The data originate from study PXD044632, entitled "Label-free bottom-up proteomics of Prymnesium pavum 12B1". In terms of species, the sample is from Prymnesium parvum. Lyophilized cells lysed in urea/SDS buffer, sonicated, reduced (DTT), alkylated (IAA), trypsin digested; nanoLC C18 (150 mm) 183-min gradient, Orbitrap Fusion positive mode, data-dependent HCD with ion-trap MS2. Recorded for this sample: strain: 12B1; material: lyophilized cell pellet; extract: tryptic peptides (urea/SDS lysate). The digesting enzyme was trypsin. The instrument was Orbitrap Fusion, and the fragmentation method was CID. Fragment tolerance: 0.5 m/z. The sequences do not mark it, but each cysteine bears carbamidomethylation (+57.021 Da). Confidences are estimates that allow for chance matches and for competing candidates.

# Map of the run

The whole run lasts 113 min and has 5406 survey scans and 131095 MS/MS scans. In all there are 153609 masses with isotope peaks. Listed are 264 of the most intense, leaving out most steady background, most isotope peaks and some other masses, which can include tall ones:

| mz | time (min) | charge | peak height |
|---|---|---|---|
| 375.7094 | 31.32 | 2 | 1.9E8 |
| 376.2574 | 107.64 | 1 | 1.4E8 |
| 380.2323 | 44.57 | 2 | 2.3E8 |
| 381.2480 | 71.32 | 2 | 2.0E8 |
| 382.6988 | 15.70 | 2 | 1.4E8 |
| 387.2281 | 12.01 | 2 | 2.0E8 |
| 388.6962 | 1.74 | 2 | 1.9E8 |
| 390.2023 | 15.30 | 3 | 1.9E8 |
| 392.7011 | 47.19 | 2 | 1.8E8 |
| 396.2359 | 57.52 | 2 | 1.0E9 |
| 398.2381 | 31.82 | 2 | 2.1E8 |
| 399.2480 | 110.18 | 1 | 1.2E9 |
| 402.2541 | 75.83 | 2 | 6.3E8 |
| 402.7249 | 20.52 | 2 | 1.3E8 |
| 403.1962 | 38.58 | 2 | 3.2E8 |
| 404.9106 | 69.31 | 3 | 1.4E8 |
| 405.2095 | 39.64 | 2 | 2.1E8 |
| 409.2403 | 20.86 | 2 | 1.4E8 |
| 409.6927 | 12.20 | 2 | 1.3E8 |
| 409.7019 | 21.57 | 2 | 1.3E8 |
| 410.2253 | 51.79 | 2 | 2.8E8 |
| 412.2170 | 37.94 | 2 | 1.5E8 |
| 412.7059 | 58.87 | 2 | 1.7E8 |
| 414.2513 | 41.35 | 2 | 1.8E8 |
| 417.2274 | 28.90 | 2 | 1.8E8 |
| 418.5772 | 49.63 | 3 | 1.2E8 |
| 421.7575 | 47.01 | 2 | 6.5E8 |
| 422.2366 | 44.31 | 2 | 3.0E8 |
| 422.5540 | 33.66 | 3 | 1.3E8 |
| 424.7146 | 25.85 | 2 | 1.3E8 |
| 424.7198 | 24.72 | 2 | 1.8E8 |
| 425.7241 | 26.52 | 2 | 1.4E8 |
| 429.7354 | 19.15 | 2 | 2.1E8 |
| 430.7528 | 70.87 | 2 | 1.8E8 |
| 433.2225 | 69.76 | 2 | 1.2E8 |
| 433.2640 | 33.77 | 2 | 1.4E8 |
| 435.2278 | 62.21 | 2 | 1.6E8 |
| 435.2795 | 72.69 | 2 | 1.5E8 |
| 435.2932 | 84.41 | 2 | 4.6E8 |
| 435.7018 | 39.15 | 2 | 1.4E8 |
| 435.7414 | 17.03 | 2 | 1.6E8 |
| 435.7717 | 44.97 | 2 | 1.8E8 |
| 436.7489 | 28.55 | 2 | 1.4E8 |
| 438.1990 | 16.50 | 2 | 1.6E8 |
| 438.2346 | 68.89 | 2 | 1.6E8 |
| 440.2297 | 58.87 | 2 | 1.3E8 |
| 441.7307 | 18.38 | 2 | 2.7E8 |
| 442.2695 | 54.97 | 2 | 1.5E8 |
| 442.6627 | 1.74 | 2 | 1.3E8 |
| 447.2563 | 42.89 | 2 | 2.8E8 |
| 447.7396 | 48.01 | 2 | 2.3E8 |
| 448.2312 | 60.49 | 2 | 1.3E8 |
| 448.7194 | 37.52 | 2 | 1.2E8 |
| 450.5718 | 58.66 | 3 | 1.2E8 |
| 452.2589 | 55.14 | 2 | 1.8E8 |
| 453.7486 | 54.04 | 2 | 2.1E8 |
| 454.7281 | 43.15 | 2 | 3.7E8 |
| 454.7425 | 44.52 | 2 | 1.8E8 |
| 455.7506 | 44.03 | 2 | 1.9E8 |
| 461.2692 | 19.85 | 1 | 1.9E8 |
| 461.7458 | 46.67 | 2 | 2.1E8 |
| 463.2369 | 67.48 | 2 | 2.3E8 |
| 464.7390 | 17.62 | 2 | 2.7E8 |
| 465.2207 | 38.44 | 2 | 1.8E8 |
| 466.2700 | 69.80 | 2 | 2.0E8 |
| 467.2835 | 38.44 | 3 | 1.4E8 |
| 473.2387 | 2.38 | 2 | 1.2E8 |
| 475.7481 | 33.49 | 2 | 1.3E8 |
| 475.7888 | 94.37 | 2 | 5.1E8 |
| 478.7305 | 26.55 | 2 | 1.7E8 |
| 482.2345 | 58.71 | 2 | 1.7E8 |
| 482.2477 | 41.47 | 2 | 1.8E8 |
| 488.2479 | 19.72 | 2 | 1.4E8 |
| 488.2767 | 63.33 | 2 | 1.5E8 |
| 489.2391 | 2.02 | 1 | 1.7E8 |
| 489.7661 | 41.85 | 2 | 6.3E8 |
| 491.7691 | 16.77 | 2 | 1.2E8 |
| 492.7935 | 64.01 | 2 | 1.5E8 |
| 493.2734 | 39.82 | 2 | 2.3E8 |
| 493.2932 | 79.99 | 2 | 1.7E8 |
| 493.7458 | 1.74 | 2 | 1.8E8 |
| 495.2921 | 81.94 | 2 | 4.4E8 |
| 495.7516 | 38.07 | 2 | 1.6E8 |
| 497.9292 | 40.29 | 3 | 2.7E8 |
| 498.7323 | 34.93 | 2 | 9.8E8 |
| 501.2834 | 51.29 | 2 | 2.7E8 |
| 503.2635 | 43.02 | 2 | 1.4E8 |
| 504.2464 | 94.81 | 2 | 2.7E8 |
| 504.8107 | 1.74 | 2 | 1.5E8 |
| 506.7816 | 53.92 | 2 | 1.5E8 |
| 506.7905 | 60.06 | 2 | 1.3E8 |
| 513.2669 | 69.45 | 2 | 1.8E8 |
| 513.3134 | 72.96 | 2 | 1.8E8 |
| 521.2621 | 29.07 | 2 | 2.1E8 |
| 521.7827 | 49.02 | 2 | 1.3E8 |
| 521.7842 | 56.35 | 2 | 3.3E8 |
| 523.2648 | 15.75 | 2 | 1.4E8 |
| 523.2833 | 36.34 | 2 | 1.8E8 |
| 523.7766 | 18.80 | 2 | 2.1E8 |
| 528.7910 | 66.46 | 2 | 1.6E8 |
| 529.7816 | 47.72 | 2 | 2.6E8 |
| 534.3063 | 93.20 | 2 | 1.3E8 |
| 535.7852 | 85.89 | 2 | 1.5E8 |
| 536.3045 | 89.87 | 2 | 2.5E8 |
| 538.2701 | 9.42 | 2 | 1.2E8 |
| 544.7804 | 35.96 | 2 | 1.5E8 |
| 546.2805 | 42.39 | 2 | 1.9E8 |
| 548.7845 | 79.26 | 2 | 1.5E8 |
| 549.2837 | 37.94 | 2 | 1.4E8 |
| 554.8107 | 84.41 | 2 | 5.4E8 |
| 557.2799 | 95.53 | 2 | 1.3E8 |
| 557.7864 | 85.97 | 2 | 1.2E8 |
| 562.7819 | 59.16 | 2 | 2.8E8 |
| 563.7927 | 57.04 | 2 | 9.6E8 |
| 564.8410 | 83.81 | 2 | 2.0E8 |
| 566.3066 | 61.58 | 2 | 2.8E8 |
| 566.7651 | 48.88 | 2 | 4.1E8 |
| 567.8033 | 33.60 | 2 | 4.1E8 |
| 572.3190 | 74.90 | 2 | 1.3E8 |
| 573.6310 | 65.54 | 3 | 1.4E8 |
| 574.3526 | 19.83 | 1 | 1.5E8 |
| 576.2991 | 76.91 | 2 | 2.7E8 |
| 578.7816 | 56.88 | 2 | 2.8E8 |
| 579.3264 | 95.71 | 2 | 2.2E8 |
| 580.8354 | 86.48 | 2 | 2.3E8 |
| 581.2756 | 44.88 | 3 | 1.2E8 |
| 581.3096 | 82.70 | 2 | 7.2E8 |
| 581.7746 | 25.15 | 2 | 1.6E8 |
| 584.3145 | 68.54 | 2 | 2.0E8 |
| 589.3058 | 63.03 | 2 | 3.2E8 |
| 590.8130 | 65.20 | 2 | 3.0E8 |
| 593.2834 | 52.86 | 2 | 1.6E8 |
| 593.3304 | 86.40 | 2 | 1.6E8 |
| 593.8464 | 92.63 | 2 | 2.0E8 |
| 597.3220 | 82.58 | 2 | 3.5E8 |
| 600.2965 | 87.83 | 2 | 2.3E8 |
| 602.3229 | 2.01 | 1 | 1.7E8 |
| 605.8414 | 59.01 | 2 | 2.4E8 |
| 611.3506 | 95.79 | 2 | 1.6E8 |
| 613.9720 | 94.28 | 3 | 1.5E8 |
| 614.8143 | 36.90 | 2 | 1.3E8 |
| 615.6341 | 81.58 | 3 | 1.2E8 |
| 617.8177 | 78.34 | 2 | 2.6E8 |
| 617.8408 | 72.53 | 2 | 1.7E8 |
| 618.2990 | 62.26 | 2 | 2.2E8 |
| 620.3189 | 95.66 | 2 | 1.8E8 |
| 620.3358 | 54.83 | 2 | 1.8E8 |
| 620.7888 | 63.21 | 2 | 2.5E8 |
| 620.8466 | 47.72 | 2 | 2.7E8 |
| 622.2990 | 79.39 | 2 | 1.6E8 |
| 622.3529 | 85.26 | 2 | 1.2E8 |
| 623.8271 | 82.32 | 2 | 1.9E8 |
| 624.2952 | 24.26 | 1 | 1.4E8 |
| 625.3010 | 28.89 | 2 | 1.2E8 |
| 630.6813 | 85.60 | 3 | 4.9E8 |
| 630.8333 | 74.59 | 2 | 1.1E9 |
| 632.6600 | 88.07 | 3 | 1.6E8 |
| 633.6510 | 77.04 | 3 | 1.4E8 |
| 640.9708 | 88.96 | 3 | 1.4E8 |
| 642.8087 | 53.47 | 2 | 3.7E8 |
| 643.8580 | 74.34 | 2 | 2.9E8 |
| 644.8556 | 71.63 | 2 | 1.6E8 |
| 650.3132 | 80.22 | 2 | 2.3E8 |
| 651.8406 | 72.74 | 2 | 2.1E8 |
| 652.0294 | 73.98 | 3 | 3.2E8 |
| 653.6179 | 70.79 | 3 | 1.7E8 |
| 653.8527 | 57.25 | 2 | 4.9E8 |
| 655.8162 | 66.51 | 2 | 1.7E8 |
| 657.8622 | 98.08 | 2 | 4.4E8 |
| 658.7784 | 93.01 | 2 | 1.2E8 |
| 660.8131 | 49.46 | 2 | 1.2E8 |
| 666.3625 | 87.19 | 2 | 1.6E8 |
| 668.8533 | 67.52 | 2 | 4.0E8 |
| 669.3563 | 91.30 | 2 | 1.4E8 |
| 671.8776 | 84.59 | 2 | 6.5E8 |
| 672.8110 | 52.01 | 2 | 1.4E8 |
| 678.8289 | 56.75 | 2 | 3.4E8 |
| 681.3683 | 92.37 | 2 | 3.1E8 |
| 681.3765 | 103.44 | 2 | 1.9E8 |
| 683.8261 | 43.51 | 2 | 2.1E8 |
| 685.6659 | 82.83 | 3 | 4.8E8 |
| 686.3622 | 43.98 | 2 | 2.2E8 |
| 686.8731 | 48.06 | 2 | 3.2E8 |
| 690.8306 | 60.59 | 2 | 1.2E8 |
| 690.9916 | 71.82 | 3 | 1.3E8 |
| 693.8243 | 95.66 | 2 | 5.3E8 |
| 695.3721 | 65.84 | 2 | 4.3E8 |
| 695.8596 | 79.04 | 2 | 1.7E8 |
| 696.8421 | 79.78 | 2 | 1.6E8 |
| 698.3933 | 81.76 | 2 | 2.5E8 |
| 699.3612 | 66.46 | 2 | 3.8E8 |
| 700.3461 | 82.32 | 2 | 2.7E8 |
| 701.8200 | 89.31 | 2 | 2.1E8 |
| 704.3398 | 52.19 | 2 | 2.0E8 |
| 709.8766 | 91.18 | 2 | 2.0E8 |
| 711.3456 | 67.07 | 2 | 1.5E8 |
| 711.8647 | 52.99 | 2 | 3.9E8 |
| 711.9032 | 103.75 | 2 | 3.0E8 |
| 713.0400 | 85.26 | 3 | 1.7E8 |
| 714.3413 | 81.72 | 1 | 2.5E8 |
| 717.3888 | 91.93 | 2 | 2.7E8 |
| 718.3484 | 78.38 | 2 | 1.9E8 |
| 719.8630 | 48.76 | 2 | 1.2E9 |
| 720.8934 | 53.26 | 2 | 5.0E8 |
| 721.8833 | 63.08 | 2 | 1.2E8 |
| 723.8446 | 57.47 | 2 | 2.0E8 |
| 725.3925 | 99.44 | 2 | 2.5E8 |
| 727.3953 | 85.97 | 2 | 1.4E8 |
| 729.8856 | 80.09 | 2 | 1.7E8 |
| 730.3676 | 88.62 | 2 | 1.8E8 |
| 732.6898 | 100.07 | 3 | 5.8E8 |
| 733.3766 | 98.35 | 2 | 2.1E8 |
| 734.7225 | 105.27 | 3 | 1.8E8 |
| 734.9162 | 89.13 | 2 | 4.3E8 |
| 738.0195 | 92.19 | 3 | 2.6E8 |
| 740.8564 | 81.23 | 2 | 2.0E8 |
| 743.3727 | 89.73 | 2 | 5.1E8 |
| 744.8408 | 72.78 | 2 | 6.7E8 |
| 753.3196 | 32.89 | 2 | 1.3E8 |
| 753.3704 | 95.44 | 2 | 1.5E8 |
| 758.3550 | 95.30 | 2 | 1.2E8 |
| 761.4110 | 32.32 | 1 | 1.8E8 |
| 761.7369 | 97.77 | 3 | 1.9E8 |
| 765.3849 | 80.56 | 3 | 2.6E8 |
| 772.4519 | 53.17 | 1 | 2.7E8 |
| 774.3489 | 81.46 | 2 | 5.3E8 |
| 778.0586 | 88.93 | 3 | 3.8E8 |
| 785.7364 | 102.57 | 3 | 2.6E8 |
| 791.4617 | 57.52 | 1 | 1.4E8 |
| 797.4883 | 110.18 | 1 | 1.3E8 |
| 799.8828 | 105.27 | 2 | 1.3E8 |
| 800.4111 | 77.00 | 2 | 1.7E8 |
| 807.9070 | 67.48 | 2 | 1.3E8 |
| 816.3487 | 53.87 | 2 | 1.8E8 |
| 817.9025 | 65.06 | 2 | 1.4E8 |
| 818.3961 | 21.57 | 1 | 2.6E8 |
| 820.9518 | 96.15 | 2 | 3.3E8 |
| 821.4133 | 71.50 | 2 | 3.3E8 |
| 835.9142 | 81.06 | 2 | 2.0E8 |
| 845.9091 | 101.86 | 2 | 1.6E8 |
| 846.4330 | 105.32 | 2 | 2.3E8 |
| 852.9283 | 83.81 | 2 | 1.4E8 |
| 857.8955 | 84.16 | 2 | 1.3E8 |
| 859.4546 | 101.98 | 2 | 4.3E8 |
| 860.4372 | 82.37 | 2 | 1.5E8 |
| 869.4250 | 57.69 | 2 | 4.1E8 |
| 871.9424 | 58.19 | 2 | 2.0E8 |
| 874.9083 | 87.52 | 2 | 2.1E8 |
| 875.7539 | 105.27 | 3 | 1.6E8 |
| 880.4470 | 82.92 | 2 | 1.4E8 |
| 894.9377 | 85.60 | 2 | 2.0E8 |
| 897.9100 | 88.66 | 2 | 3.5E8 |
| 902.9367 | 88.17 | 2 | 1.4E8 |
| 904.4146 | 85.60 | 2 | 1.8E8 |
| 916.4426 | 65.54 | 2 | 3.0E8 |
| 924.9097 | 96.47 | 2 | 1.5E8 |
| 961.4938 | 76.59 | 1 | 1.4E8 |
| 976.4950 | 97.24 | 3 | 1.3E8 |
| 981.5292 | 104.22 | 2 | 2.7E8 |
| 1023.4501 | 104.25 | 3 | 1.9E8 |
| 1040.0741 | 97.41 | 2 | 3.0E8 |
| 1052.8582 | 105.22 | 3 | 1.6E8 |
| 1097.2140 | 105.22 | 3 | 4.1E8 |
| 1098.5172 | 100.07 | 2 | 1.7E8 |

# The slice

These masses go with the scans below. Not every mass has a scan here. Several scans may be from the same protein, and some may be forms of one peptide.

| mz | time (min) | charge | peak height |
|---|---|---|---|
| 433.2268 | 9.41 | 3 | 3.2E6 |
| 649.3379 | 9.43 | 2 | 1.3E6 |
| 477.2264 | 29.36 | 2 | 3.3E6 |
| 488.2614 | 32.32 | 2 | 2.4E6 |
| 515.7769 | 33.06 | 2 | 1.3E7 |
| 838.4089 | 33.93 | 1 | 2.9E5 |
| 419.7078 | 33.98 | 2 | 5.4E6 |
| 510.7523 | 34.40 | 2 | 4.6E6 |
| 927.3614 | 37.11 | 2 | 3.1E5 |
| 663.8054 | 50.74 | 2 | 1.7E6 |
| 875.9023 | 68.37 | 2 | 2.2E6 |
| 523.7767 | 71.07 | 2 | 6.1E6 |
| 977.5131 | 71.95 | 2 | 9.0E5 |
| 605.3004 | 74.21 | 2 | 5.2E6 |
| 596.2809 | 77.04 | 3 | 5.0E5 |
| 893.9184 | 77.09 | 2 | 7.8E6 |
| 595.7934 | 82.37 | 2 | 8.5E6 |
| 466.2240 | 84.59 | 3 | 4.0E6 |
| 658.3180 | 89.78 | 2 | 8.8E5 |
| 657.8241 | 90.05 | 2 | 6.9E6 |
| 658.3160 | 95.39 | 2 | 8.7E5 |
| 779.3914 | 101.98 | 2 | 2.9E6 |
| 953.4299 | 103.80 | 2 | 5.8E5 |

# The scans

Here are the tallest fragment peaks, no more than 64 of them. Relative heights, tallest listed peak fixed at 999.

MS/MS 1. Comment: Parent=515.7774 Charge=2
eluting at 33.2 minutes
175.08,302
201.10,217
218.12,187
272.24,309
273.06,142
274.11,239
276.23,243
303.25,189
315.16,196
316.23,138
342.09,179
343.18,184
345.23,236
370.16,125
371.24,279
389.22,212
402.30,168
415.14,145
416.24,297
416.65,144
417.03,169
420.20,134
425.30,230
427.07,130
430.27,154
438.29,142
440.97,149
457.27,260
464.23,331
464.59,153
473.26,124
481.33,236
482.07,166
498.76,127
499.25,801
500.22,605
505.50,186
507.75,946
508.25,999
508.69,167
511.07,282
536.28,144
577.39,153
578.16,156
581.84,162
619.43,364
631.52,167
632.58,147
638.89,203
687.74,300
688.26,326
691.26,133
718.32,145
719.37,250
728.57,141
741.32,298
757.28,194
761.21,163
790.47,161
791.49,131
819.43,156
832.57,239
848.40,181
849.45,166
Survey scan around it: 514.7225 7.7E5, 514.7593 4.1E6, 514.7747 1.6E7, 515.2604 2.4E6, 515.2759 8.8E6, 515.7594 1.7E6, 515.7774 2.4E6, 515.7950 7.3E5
Possible peptides: unassigned

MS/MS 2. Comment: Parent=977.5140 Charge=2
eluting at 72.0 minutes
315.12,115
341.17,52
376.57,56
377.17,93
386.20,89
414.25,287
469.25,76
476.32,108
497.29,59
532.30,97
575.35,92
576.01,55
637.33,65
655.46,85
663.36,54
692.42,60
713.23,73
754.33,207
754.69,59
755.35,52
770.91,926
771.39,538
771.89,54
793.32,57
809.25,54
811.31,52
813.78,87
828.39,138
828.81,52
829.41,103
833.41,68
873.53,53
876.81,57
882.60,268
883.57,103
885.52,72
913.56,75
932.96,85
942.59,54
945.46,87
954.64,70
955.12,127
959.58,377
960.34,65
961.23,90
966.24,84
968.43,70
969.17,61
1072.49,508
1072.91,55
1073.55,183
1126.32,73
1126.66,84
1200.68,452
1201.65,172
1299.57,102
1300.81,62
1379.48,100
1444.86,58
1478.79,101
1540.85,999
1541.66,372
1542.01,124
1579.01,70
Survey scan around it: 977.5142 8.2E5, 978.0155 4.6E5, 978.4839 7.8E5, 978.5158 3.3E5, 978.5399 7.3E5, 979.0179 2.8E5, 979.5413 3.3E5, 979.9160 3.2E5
Possible peptides:
  AVSGVPGSVGAPM[Oxidation]PGVVVETK: secure, 99%
Source protein: Pyruvate carboxylase (AB1Y20_000691, A0AB34K658)
Interpreted peaks:
315.12,b4
377.17,y3
386.20,a5
414.25,b5
476.32,y4
575.35,y5
637.33,b8-H2O
655.46,b8
754.33,b9
770.91,y16^2
793.32,b10-H2O
828.39,y8
882.60,b11
883.57,b11 M+1
932.96,y20-H2O^2
968.43,prec-H2O^2
1072.49,y10
1126.66,b13 or y11-NH3
1200.68,y12
1201.65,y12 M+1
1299.57,y13
1379.48,b16
1478.79,b17
1540.85,y16
1541.66,y16 M+1

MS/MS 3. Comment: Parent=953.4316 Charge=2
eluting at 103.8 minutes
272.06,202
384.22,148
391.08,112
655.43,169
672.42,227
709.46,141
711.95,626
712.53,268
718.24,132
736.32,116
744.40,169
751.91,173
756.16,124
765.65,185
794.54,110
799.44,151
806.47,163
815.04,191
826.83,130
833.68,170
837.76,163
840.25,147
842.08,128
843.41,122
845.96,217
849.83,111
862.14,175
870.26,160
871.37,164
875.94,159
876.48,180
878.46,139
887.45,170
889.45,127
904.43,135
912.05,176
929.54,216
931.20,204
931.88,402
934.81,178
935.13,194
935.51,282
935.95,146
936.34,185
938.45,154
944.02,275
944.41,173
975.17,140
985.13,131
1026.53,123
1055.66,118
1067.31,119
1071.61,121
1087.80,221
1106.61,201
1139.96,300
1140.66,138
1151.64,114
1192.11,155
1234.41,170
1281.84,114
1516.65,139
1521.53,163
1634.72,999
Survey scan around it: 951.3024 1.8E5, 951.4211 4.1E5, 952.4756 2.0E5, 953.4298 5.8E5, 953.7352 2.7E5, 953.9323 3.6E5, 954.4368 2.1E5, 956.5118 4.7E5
Possible peptides:
  DVFFYQADDEQYIPR: probable, 90%
Source protein: Tubulin gamma chain (AB1Y20_004255, A0AB34J765)
Interpreted peaks:
272.06,y2
672.42,b5
871.37,b7
944.41,prec-H2O^2
1106.61,y9
1234.41,y10
1521.53,b12
1634.72,b13

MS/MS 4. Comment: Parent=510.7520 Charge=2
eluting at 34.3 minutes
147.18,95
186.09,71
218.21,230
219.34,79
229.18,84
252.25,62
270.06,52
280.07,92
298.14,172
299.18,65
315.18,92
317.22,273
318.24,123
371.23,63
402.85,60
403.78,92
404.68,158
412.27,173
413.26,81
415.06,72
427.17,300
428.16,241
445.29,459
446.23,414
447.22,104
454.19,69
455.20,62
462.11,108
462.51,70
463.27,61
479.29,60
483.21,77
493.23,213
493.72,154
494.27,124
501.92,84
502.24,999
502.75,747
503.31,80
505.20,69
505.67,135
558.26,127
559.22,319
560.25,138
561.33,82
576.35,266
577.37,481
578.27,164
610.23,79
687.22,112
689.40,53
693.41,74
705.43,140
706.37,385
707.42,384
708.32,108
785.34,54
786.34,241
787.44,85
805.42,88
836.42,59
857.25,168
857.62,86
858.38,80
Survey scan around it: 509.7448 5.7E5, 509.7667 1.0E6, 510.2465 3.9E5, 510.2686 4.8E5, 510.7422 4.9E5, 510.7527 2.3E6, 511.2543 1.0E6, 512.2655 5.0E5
Possible peptides:
  ESVEMQVAK: secure, 99%
Source protein: GS catalytic domain-containing protein (AB1Y20_008876, A0AB34ISR6)
Interpreted peaks:
147.18,y1
218.21,y2
298.14,b3-H2O
317.22,y3
402.85,y7^2
427.17,b4-H2O
445.29,y4
502.24,prec-H2O^2
558.26,b5-H2O
576.35,y5
705.43,y6
785.34,b7-H2O
786.34,b7-NH3

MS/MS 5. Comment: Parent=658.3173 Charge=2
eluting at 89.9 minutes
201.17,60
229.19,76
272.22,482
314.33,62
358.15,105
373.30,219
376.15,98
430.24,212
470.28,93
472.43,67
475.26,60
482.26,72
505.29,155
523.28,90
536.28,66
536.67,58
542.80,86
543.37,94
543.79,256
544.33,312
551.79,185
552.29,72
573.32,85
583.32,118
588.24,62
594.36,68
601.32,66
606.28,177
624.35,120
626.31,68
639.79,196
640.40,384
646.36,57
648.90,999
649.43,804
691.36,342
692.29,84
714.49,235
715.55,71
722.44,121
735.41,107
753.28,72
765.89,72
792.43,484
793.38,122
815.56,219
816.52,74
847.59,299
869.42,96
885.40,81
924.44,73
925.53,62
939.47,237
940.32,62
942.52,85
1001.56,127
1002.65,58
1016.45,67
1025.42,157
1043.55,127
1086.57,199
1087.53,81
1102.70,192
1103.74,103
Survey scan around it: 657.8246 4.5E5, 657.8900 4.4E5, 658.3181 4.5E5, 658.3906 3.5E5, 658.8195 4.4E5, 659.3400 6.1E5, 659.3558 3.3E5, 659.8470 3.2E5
Possible peptides:
  EVFFTFNGTPR via the M+1 peak: probable, 90%
Source protein: Pyruvate carboxylase (AB1Y20_000691, A0AB34K658)
Interpreted peaks:
201.17,a2
229.19,b2
272.22,y2
358.15,b3-H2O
373.30,y3
376.15,b3
430.24,y4
470.28,y8^2
505.29,b4-H2O
523.28,b4
543.79,y9^2
544.33,y5
606.28,b5-H2O
624.35,b5
648.90,prec-H2O^2
691.36,y6
692.29,y6 M+1
753.28,b6-H2O
792.43,y7
793.38,y7 M+1
885.40,b7
924.44,b8-H2O
939.47,y8
940.32,y8 M+1
942.52,b8
1025.42,b9-H2O
1043.55,b9
1086.57,y9
1087.53,y9 M+1

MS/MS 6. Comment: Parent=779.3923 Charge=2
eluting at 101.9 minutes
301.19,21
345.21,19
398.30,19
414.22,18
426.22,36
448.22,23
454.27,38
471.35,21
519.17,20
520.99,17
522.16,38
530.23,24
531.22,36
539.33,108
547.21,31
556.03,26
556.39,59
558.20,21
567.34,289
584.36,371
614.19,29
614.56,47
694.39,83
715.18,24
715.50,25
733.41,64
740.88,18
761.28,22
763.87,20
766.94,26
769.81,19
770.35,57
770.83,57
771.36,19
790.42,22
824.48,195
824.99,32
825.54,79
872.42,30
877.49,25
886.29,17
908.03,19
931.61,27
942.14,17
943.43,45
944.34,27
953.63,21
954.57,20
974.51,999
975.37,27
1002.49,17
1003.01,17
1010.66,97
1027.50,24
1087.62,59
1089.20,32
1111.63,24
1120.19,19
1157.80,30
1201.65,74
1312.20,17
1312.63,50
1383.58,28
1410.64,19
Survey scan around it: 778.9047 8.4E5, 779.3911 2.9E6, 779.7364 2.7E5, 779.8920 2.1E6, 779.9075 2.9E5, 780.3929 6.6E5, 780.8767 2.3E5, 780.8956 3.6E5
Possible peptides:
  GLWNLPSCVDAVAR: secure, 99%
Source protein: GS catalytic domain-containing protein (AB1Y20_008876, A0AB34ISR6)
Interpreted peaks:
345.21,y3
398.30,y4-H2O
454.27,b4-NH3
471.35,b4
531.22,y5
556.39,a5
567.34,b5-NH3
584.36,b5
694.39,y12^2
790.42,y7
877.49,y8
974.51,y9
975.37,y9 M+1
1010.66,b9-NH3
1027.50,b9
1087.62,y10
1201.65,y11
1312.63,b12
1383.58,b13

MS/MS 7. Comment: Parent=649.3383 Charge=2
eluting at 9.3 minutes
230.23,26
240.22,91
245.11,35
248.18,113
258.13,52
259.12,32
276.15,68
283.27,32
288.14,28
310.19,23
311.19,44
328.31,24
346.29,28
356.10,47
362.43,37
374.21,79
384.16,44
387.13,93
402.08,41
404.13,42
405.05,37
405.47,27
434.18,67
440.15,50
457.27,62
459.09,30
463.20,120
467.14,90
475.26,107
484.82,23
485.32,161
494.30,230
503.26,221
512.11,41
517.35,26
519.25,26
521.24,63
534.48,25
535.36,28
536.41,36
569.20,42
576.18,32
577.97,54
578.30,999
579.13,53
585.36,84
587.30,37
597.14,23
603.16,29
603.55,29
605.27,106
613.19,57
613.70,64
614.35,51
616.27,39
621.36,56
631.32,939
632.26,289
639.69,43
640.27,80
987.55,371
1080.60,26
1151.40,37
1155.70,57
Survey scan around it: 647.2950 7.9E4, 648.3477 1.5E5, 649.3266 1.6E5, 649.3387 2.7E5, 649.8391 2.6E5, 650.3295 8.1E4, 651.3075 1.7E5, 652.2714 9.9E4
Possible peptides:
  AAPAPATDKEGAAK: secure, 99%
Source protein: GS catalytic domain-containing protein (AB1Y20_008876, A0AB34ISR6)
Interpreted peaks:
240.22,b3
283.27,a4
311.19,b4
328.31,y4-H2O
346.29,y4
457.27,y5-H2O
475.26,y5
485.32,y10-H2O^2
494.30,y10^2
578.30,y12^2
585.36,y6-H2O
603.55,y6
987.55,y10
1080.60,b12
1155.70,y12

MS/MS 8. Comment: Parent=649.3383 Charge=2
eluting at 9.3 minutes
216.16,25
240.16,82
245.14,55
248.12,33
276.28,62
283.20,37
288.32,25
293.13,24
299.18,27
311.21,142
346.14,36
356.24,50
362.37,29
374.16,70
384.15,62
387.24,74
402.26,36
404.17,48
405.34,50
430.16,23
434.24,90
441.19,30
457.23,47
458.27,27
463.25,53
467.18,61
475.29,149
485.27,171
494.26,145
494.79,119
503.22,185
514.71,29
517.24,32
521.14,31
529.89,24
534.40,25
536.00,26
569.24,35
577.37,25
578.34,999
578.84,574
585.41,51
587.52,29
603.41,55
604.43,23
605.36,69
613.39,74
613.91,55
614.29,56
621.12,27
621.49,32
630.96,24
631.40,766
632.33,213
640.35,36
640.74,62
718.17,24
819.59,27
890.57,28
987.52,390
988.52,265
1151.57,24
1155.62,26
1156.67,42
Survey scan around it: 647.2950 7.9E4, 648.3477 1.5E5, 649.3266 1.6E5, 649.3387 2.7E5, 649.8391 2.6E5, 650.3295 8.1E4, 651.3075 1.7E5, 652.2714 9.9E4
Same precursor as scan 7 and at about the same time. The peaks in common include that scan's b4, y4, y5, y6, y10, y10^2, y12 and y12^2.
Possible peptides:
  AAPAPATDKEGAAK: secure, 99%
Source protein: GS catalytic domain-containing protein (AB1Y20_008876, A0AB34ISR6)
Interpreted peaks:
240.16,b3
283.20,a4
293.13,b4-H2O
311.21,b4
346.14,y4
457.23,y5-H2O
475.29,y5
485.27,y10-H2O^2
494.26,y10^2
578.34,y12^2
585.41,y6-H2O
603.41,y6
604.43,y6 M+1
819.59,y8
890.57,y9
987.52,y10
988.52,y10 M+1
1151.57,b13
1155.62,y12

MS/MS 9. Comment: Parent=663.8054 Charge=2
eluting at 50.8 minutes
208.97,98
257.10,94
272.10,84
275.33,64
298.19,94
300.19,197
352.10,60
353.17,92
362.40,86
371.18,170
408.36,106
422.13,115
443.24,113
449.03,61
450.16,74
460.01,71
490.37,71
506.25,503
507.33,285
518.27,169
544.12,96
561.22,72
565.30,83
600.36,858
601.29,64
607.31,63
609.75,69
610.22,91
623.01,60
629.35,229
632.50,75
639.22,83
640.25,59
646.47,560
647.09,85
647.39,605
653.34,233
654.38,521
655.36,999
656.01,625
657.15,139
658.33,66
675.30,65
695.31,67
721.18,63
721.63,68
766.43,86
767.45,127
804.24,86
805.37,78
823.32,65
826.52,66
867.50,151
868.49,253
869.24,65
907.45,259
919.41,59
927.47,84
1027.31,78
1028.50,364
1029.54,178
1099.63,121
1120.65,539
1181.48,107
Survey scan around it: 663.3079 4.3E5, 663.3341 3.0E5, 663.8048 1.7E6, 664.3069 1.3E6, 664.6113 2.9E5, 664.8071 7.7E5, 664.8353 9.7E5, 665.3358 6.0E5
Possible peptides:
  GGNACTLFGSSGAK: secure, 99%
Source protein: Fungal lipase-type domain-containing protein (AB1Y20_021389, A0AB34JJM3)
Interpreted peaks:
257.10,y3-H2O
272.10,a4
275.33,y3
300.19,b4
362.40,y4
443.24,b5-NH3
460.01,b5
506.25,y6
544.12,b6-NH3
561.22,b6
653.34,y7
654.38,prec-H2O^2
766.43,y8
804.24,b8-NH3
867.50,y9
1027.31,y10

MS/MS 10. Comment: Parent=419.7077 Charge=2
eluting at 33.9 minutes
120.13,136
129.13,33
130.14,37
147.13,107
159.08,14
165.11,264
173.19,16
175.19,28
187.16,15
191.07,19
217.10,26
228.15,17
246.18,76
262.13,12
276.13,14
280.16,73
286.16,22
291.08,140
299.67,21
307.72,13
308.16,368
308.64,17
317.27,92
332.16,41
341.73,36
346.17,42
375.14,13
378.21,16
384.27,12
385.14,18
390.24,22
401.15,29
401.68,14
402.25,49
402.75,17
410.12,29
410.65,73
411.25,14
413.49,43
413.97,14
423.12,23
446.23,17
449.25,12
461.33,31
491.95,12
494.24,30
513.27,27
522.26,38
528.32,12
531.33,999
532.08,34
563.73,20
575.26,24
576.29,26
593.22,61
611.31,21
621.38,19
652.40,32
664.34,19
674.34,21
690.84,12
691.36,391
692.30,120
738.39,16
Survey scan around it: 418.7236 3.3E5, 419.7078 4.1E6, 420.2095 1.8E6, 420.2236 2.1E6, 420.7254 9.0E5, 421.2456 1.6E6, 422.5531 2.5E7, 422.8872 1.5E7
Possible peptides:
  FCDVAVK: secure, 99%
Source protein: Pyruvate carboxylase (AB1Y20_000691, A0AB34K658)
Interpreted peaks:
129.13,y1-H2O
130.14,y1-NH3
147.13,y1
246.18,y2
280.16,a2
291.08,b2-NH3
308.16,b2
317.27,y3
346.17,y6^2
423.12,b3
494.24,a4
513.27,y5-H2O
522.26,b4
531.33,y5
575.26,b5-H2O
593.22,b5
691.36,y6

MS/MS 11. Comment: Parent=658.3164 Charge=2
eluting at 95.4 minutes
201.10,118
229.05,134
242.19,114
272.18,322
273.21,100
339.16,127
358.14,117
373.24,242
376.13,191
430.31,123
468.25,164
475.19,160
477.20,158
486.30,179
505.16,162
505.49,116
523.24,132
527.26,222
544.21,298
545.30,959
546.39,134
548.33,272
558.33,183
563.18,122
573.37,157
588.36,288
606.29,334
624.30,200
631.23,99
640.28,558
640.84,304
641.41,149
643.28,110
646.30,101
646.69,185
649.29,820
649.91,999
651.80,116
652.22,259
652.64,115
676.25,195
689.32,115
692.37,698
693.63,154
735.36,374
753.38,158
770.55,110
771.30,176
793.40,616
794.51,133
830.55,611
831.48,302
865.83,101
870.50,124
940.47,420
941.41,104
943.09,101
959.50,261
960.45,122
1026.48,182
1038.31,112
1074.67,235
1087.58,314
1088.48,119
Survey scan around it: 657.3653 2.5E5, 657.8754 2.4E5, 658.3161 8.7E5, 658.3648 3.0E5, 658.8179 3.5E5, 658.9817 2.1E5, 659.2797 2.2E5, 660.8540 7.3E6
Possible peptides:
  EVFFTFN[Deamidated]GTPR: secure, 99%
Source protein: Pyruvate carboxylase (AB1Y20_000691, A0AB34K658)
Interpreted peaks:
201.10,a2
229.05,b2
272.18,y2
358.14,b3-H2O
373.24,y3
376.13,b3
430.31,y4
523.24,b4
527.26,y5-H2O
545.30,y5
546.39,y5 M+1
606.29,b5-H2O
624.30,b5
649.29,prec-H2O^2
692.37,y6
753.38,b6-H2O
771.30,b6
793.40,y7
794.51,y7 M+1
940.47,y8
941.41,y8 M+1
1026.48,b9-H2O
1087.58,y9
1088.48,y9 M+1

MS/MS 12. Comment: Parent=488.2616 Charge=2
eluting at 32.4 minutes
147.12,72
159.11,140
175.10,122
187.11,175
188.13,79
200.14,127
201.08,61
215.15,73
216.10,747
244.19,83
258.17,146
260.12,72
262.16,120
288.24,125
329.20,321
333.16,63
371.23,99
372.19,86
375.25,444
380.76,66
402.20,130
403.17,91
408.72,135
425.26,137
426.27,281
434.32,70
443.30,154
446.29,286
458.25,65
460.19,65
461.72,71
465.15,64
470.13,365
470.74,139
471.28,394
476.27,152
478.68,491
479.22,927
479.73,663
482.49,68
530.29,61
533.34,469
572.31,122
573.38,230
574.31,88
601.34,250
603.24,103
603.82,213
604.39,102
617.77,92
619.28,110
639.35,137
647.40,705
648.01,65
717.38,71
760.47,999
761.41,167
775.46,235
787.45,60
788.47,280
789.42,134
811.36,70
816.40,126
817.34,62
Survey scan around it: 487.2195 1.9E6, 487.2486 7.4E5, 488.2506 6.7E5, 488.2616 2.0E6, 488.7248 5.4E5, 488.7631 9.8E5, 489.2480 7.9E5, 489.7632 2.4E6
Possible peptides:
  TNLNSASLR: secure, 99%
Source protein: Fungal lipase-type domain-containing protein (AB1Y20_021389, A0AB34JJM3)
Interpreted peaks:
175.10,y1
216.10,b2
288.24,y2
329.20,b3
375.25,y3
380.76,y7^2
425.26,b4-H2O
426.27,b4-NH3
443.30,b4
446.29,y4
479.22,prec-H2O^2
530.29,b5
533.34,y5
573.38,a6
601.34,b6
647.40,y6
760.47,y7
761.41,y7 M+1

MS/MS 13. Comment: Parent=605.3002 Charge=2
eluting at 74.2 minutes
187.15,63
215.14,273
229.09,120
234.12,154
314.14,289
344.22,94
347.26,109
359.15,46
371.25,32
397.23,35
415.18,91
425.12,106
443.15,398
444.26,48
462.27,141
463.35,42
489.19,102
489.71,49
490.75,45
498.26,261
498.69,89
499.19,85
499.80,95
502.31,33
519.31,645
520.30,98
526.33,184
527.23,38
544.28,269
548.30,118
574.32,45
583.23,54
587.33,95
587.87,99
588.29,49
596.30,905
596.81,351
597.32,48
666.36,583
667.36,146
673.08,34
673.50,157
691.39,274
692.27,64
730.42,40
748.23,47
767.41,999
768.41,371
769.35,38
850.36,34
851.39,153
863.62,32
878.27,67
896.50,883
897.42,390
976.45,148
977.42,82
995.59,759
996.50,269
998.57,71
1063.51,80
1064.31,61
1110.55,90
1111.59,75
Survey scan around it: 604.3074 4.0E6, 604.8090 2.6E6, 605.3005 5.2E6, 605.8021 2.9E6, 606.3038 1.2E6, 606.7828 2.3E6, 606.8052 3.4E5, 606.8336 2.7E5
Possible peptides:
  VDVETFGDISK: secure, 99%
Source protein: Pyruvate carboxylase (AB1Y20_000691, A0AB34K658)
Interpreted peaks:
187.15,a2
215.14,b2
234.12,y2
314.14,b3
347.26,y3
415.18,a4
425.12,b4-H2O
443.15,b4
462.27,y4
463.35,y4 M+1
498.26,y9^2
502.31,y5-NH3
519.31,y5
520.30,y5 M+1
526.33,b5-H2O
527.23,b5-H2O M+1
544.28,b5
596.30,prec-H2O^2
666.36,y6
667.36,y6 M+1
691.39,b6
692.27,b6 M+1
730.42,b7-H2O
748.23,b7
767.41,y7
768.41,y7 M+1
896.50,y8
897.42,y8 M+1
976.45,b9
977.42,b9 M+1
995.59,y9
996.50,y9 M+1
1063.51,b10
1064.31,b10 M+1
1110.55,y10
1111.59,y10 M+1

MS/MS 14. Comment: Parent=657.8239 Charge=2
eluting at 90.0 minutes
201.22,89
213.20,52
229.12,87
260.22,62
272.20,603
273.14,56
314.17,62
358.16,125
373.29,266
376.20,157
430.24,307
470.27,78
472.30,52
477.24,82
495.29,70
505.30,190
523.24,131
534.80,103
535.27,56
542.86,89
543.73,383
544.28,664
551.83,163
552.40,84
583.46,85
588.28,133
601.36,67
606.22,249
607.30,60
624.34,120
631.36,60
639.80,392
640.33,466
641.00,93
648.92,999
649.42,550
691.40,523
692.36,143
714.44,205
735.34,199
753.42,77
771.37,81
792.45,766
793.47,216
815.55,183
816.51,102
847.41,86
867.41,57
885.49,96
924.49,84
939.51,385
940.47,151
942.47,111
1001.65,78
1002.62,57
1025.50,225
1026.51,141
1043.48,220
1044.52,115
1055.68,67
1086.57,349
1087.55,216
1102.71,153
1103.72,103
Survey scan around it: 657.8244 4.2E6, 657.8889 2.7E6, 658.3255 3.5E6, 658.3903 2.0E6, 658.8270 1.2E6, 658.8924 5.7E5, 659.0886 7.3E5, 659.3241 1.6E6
Against scan 11, the neutral mass is about 0.99 Da lighter. Recurring here: that scan's b2, b3, b4, b5, b6, y2, y3 and y4.
Possible peptides:
  EVFFTFNGTPR: secure, 99%
Source protein: Pyruvate carboxylase (AB1Y20_000691, A0AB34K658)
Interpreted peaks:
201.22,a2
229.12,b2
272.20,y2
358.16,b3-H2O
373.29,y3
376.20,b3
430.24,y4
470.27,y8^2
495.29,a4
505.30,b4-H2O
523.24,b4
543.73,y9^2
544.28,y5
624.34,b5
648.92,prec-H2O^2
691.40,y6
692.36,y6 M+1
753.42,b6-H2O
771.37,b6
792.45,y7
793.47,y7 M+1
867.41,b7-H2O
885.49,b7
924.49,b8-H2O
939.51,y8
940.47,y8 M+1
942.47,b8
1025.50,b9-H2O
1043.48,b9
1044.52,b9 M+1
1086.57,y9
1087.55,y9 M+1

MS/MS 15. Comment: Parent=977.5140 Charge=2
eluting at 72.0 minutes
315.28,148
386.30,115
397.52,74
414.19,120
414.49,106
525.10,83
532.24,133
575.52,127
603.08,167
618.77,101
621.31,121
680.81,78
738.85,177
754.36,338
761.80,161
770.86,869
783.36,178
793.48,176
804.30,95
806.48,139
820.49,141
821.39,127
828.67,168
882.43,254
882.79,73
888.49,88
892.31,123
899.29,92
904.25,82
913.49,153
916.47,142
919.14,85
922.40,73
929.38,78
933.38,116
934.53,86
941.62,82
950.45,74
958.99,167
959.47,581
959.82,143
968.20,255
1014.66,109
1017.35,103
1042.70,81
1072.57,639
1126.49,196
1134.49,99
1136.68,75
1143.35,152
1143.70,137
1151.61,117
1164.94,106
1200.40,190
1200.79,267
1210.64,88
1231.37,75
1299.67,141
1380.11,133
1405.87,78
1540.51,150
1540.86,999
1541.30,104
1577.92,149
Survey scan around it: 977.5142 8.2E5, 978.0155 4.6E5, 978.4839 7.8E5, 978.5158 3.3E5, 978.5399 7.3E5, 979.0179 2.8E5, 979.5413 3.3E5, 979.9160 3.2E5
The same precursor as scan 2 and at about the same time. Recurring here: scan 2's b11, y5, y8, y10, y12, y13, y16 and y16^2.
Possible peptides:
  AVSGVPGSVGAPM[Oxidation]PGVVVETK: secure, 99%
Source protein: Pyruvate carboxylase (AB1Y20_000691, A0AB34K658)
Interpreted peaks:
315.28,b4
386.30,a5
414.19,b5
575.52,y5
754.36,b9
770.86,y16^2
793.48,b10-H2O
820.49,y17^2
828.67,y8
882.43,b11
1072.57,y10
1126.49,b13
1143.35,y11
1200.79,y12
1299.67,y13
1540.86,y16
1577.92,b18

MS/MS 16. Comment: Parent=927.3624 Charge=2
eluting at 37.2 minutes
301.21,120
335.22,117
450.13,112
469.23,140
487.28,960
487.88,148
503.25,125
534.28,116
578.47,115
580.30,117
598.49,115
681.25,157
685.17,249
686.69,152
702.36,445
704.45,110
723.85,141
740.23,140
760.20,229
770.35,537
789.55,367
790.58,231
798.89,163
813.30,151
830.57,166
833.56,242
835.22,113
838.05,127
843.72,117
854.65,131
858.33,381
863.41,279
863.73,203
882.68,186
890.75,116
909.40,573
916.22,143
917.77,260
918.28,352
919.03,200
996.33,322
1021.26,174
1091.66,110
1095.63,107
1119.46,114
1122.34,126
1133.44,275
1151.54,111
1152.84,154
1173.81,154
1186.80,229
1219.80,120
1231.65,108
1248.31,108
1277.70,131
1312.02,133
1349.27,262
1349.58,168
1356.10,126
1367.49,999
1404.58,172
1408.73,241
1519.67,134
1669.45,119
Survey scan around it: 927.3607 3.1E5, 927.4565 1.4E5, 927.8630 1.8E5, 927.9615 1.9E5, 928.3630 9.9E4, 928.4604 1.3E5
Possible peptides:
  GQEMCDHYMSQPNEK: secure, 99%
Source protein: GS catalytic domain-containing protein (AB1Y20_008876, A0AB34ISR6)
Interpreted peaks:
469.23,y4-H2O
487.28,y4
702.36,y6
770.35,y12^2
833.56,y7
858.33,b7
918.28,prec-H2O^2
996.33,y8
1021.26,b8
1133.44,y9
1248.31,y10
1349.58,b11-H2O
1367.49,b11
1408.73,y11

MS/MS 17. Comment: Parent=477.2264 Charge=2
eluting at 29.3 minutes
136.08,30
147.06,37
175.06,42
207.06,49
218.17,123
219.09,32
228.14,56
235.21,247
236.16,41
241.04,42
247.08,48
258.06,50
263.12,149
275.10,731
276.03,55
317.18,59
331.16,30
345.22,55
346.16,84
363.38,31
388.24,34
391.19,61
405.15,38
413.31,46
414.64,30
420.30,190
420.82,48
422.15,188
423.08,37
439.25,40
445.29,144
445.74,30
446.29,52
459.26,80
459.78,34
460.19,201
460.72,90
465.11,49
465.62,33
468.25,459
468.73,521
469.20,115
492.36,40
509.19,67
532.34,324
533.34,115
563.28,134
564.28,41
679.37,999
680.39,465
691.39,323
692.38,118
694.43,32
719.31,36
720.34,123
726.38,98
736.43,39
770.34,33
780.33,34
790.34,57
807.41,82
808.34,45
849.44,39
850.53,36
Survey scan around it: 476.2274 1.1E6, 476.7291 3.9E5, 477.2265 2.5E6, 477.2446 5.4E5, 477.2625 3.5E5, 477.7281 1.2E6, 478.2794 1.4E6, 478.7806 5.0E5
Possible peptides:
  NCFSGAVAK: secure, 99%
Source protein: GS catalytic domain-containing protein (AB1Y20_008876, A0AB34ISR6)
Interpreted peaks:
147.06,y1
218.17,y2
247.08,a2
258.06,b2-NH3
275.10,b2
317.18,y3
388.24,y4
405.15,b3-NH3
420.30,y8^2
422.15,b3
423.08,b3 M+1
445.29,y5
468.25,prec-H2O^2
509.19,b4
532.34,y6
533.34,y6 M+1
679.37,y7
680.39,y7 M+1
719.31,b7-NH3
736.43,b7
790.34,b8-NH3
807.41,b8
808.34,b8 M+1

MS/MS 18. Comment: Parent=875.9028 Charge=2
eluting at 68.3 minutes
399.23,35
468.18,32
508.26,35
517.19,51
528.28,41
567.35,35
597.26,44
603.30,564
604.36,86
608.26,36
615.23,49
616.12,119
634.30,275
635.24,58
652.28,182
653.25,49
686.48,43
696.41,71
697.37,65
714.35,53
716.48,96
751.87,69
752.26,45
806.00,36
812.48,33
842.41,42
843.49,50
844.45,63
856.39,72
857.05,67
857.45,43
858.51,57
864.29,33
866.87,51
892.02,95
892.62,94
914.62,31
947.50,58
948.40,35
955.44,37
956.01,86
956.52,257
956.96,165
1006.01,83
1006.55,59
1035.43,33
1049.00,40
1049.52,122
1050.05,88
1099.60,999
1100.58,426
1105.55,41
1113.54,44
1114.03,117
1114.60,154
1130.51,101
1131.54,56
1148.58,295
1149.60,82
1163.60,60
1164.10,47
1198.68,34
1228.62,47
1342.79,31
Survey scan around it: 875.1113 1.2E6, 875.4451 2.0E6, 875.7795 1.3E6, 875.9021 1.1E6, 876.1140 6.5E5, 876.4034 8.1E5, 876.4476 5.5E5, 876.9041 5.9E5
Possible peptides:
  TFCGSVPSAQIPSEDR: probable, 90%
Source protein: GS catalytic domain-containing protein (AB1Y20_008876, A0AB34ISR6)
Interpreted peaks:
603.30,y5
604.36,y5 M+1
634.30,b6-H2O
635.24,b6-H2O M+1
652.28,b6
653.25,b6 M+1
716.48,y6
751.87,y14^2
844.45,y7
1035.43,b10
1099.60,y10
1100.58,y10 M+1
1130.51,b11-H2O
1148.58,b11
1149.60,b11 M+1
1198.68,y11
1228.62,b12-NH3
1342.79,y13

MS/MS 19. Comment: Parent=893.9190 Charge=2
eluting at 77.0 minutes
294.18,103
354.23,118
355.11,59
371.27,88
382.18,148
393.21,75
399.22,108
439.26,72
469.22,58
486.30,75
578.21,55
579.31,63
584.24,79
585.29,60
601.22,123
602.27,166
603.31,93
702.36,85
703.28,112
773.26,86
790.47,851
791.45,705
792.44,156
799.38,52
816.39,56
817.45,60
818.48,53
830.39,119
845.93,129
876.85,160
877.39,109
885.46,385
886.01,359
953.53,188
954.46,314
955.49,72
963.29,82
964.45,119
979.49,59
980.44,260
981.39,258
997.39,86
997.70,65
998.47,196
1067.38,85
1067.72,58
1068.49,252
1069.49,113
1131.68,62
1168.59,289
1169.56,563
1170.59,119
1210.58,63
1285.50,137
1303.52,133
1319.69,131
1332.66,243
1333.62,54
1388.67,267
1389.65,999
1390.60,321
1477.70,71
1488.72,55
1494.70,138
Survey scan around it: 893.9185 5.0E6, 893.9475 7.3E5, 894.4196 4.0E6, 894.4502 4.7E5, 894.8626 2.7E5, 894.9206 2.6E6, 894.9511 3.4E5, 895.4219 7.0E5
Possible peptides:
  GANGVGYTNYPDNAVFK: secure, 99%
Source protein: Pyruvate carboxylase (AB1Y20_000691, A0AB34K658)
Interpreted peaks:
294.18,y2
371.27,a5
382.18,b5-NH3
393.21,y3
399.22,b5
439.26,b6-NH3
578.21,y5
601.22,b7-H2O
602.27,b7-NH3
702.36,b8-H2O
703.28,b8-NH3
773.26,y14^2 or y7-NH3
790.47,y7
816.39,b9-H2O
817.45,b9-NH3
830.39,y15^2
953.53,y8
979.49,b10-H2O
980.44,b10-NH3
997.39,b10
1067.38,y9
1168.59,y10
1388.67,y12

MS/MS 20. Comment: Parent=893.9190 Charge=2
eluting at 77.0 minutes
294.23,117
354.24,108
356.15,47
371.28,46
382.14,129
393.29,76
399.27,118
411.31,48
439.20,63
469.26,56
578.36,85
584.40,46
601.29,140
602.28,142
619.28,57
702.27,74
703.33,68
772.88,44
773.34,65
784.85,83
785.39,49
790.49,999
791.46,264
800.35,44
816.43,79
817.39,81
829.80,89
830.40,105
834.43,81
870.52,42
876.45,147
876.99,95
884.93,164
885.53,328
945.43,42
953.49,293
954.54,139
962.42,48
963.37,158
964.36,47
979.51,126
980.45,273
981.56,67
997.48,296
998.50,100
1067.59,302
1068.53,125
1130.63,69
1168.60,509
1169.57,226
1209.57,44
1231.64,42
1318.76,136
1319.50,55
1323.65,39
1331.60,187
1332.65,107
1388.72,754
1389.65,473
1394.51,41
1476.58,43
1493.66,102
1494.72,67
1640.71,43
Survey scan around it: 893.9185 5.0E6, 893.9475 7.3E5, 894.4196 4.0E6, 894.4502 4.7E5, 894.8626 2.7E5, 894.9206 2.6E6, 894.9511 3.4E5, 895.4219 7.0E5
The same precursor as scan 19 and at about the same time. Shared peaks include scan 19's y2, y3, y5, y7, y8, y9, y10 and y12.
Possible peptides:
  GANGVGYTNYPDNAVFK: secure, 99%
Source protein: Pyruvate carboxylase (AB1Y20_000691, A0AB34K658)
Interpreted peaks:
294.23,y2
371.28,a5
382.14,b5-NH3
393.29,y3
399.27,b5
439.20,b6-NH3
578.36,y5
601.29,b7-H2O
602.28,b7-NH3
619.28,b7
702.27,b8-H2O
772.88,y14^2
790.49,y7
791.46,y7 M+1
816.43,b9-H2O
817.39,b9-NH3
829.80,y15^2
834.43,b9
884.93,prec-H2O^2
953.49,y8
954.54,y8 M+1
979.51,b10-H2O
980.45,b10-NH3
981.56,b10-NH3 M+1
997.48,b10
998.50,b10 M+1
1067.59,y9
1068.53,y9 M+1
1168.60,y10
1169.57,y10 M+1
1209.57,b12
1323.65,b13
1331.60,y11
1332.65,y11 M+1
1388.72,y12
1389.65,y12 M+1
1394.51,b14
1476.58,b15-NH3
1493.66,b15
1494.72,b15 M+1
1640.71,b16

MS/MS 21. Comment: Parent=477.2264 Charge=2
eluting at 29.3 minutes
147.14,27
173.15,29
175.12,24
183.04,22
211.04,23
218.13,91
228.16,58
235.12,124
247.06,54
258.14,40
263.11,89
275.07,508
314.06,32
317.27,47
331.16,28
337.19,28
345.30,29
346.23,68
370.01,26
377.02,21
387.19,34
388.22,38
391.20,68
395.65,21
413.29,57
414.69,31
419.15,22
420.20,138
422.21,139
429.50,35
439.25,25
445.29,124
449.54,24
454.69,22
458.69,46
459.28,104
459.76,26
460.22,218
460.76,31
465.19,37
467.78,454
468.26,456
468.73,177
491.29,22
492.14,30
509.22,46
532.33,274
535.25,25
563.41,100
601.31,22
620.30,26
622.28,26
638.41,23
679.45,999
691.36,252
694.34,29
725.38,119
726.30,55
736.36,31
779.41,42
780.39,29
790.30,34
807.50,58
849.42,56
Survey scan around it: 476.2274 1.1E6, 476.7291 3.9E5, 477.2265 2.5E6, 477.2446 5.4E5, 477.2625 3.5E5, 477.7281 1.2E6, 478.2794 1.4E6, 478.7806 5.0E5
Same precursor as scan 17 and at about the same time. Shared peaks include that scan's y1, y2, y3, y4, y5, y6, y7 and y8^2.
Possible peptides:
  NCFSGAVAK: secure, 99%
Source protein: GS catalytic domain-containing protein (AB1Y20_008876, A0AB34ISR6)
Interpreted peaks:
147.14,y1
218.13,y2
247.06,a2
275.07,b2
317.27,y3
388.22,y4
420.20,y8^2
422.21,b3
445.29,y5
468.26,prec-H2O^2
492.14,b4-NH3
509.22,b4
532.33,y6
620.30,b6-NH3
679.45,y7
736.36,b7
779.41,a8
790.30,b8-NH3
807.50,b8

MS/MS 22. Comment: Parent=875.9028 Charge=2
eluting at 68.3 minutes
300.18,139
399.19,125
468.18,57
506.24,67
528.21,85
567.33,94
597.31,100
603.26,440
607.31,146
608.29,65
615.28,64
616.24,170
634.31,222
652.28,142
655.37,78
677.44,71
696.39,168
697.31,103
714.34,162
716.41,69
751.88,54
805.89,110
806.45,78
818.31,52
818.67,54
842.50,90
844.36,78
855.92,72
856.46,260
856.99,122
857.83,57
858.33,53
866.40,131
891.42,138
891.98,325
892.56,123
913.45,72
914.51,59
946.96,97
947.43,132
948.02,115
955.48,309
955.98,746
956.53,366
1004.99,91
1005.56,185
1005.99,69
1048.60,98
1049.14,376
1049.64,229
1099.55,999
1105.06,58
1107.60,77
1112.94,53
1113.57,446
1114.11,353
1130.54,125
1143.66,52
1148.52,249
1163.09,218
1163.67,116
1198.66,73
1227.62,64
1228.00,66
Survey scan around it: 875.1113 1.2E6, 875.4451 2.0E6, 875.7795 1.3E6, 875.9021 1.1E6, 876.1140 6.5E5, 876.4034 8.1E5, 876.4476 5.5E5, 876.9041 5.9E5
Same precursor as scan 18 and at about the same time. Recurring here: scan 18's b6, b11, y5, y6, y7, y10, y11 and y14^2.
Possible peptides:
  TFCGSVPSAQIPSEDR: probable, 90%
Source protein: GS catalytic domain-containing protein (AB1Y20_008876, A0AB34ISR6)
Interpreted peaks:
506.24,y4
603.26,y5
634.31,b6-H2O
652.28,b6
716.41,y6
751.88,y14^2
818.31,b8-H2O
844.36,y7
1099.55,y10
1130.54,b11-H2O
1148.52,b11
1198.66,y11
1227.62,b12-H2O

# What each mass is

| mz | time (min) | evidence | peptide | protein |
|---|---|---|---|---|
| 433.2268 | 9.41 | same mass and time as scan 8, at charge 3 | AAPAPATDKEGAAK | GS catalytic domain-containing protein (A0AB34ISR6) |
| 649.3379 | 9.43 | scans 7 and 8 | AAPAPATDKEGAAK | GS catalytic domain-containing protein (A0AB34ISR6) |
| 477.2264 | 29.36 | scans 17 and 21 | NCFSGAVAK | GS catalytic domain-containing protein (A0AB34ISR6) |
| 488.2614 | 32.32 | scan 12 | TNLNSASLR | Fungal lipase-type domain-containing protein (A0AB34JJM3) |
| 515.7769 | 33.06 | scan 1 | unlabelled | - |
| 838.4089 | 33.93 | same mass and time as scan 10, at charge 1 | FCDVAVK | Pyruvate carboxylase (A0AB34K658) |
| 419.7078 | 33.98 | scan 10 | FCDVAVK | Pyruvate carboxylase (A0AB34K658) |
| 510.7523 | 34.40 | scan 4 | ESVEMQVAK | GS catalytic domain-containing protein (A0AB34ISR6) |
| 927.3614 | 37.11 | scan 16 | GQEMCDHYMSQPNEK | GS catalytic domain-containing protein (A0AB34ISR6) |
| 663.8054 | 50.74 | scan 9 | GGNACTLFGSSGAK | Fungal lipase-type domain-containing protein (A0AB34JJM3) |
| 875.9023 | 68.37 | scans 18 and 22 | TFCGSVPSAQIPSEDR | GS catalytic domain-containing protein (A0AB34ISR6) |
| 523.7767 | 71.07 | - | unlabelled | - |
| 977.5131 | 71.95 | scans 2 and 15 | AVSGVPGSVGAPM[Oxidation]PGVVVETK | Pyruvate carboxylase (A0AB34K658) |
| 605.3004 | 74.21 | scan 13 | VDVETFGDISK | Pyruvate carboxylase (A0AB34K658) |
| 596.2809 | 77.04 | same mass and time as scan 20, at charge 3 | GANGVGYTNYPDNAVFK | Pyruvate carboxylase (A0AB34K658) |
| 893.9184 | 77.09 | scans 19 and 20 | GANGVGYTNYPDNAVFK | Pyruvate carboxylase (A0AB34K658) |
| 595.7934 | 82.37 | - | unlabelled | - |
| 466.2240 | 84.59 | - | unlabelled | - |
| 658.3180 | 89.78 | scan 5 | EVFFTFNGTPR via the M+1 peak | Pyruvate carboxylase (A0AB34K658) |
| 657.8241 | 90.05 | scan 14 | EVFFTFNGTPR | Pyruvate carboxylase (A0AB34K658) |
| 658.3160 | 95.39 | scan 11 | EVFFTFN[Deamidated]GTPR | Pyruvate carboxylase (A0AB34K658) |
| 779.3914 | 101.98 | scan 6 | GLWNLPSCVDAVAR | GS catalytic domain-containing protein (A0AB34ISR6) |
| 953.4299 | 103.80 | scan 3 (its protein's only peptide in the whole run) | DVFFYQADDEQYIPR | Tubulin gamma chain (A0AB34J765) (rests on one peptide) |

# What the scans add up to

- Scans 2, 5, 10, 11, 13, 14, 15, 19 and 20: 5 peptides of Pyruvate carboxylase (AB1Y20_000691, A0AB34K658). These scans cover residues 662-685, 1037-1047, 1091-1101 and 1120-1140 of its 1194 residues.
- Scans 4, 6, 7, 8, 16, 17, 18, 21 and 22: 6 peptides of GS catalytic domain-containing protein (AB1Y20_008876, A0AB34ISR6). These scans cover residues 48-56, 267-281, 464-479, 564-577 and 674-696 of its 750 residues.
- Scans 9 and 12: 2 peptides of Fungal lipase-type domain-containing protein (AB1Y20_021389, A0AB34JJM3). These scans cover residues 200-213 and 667-675 of its 801 residues.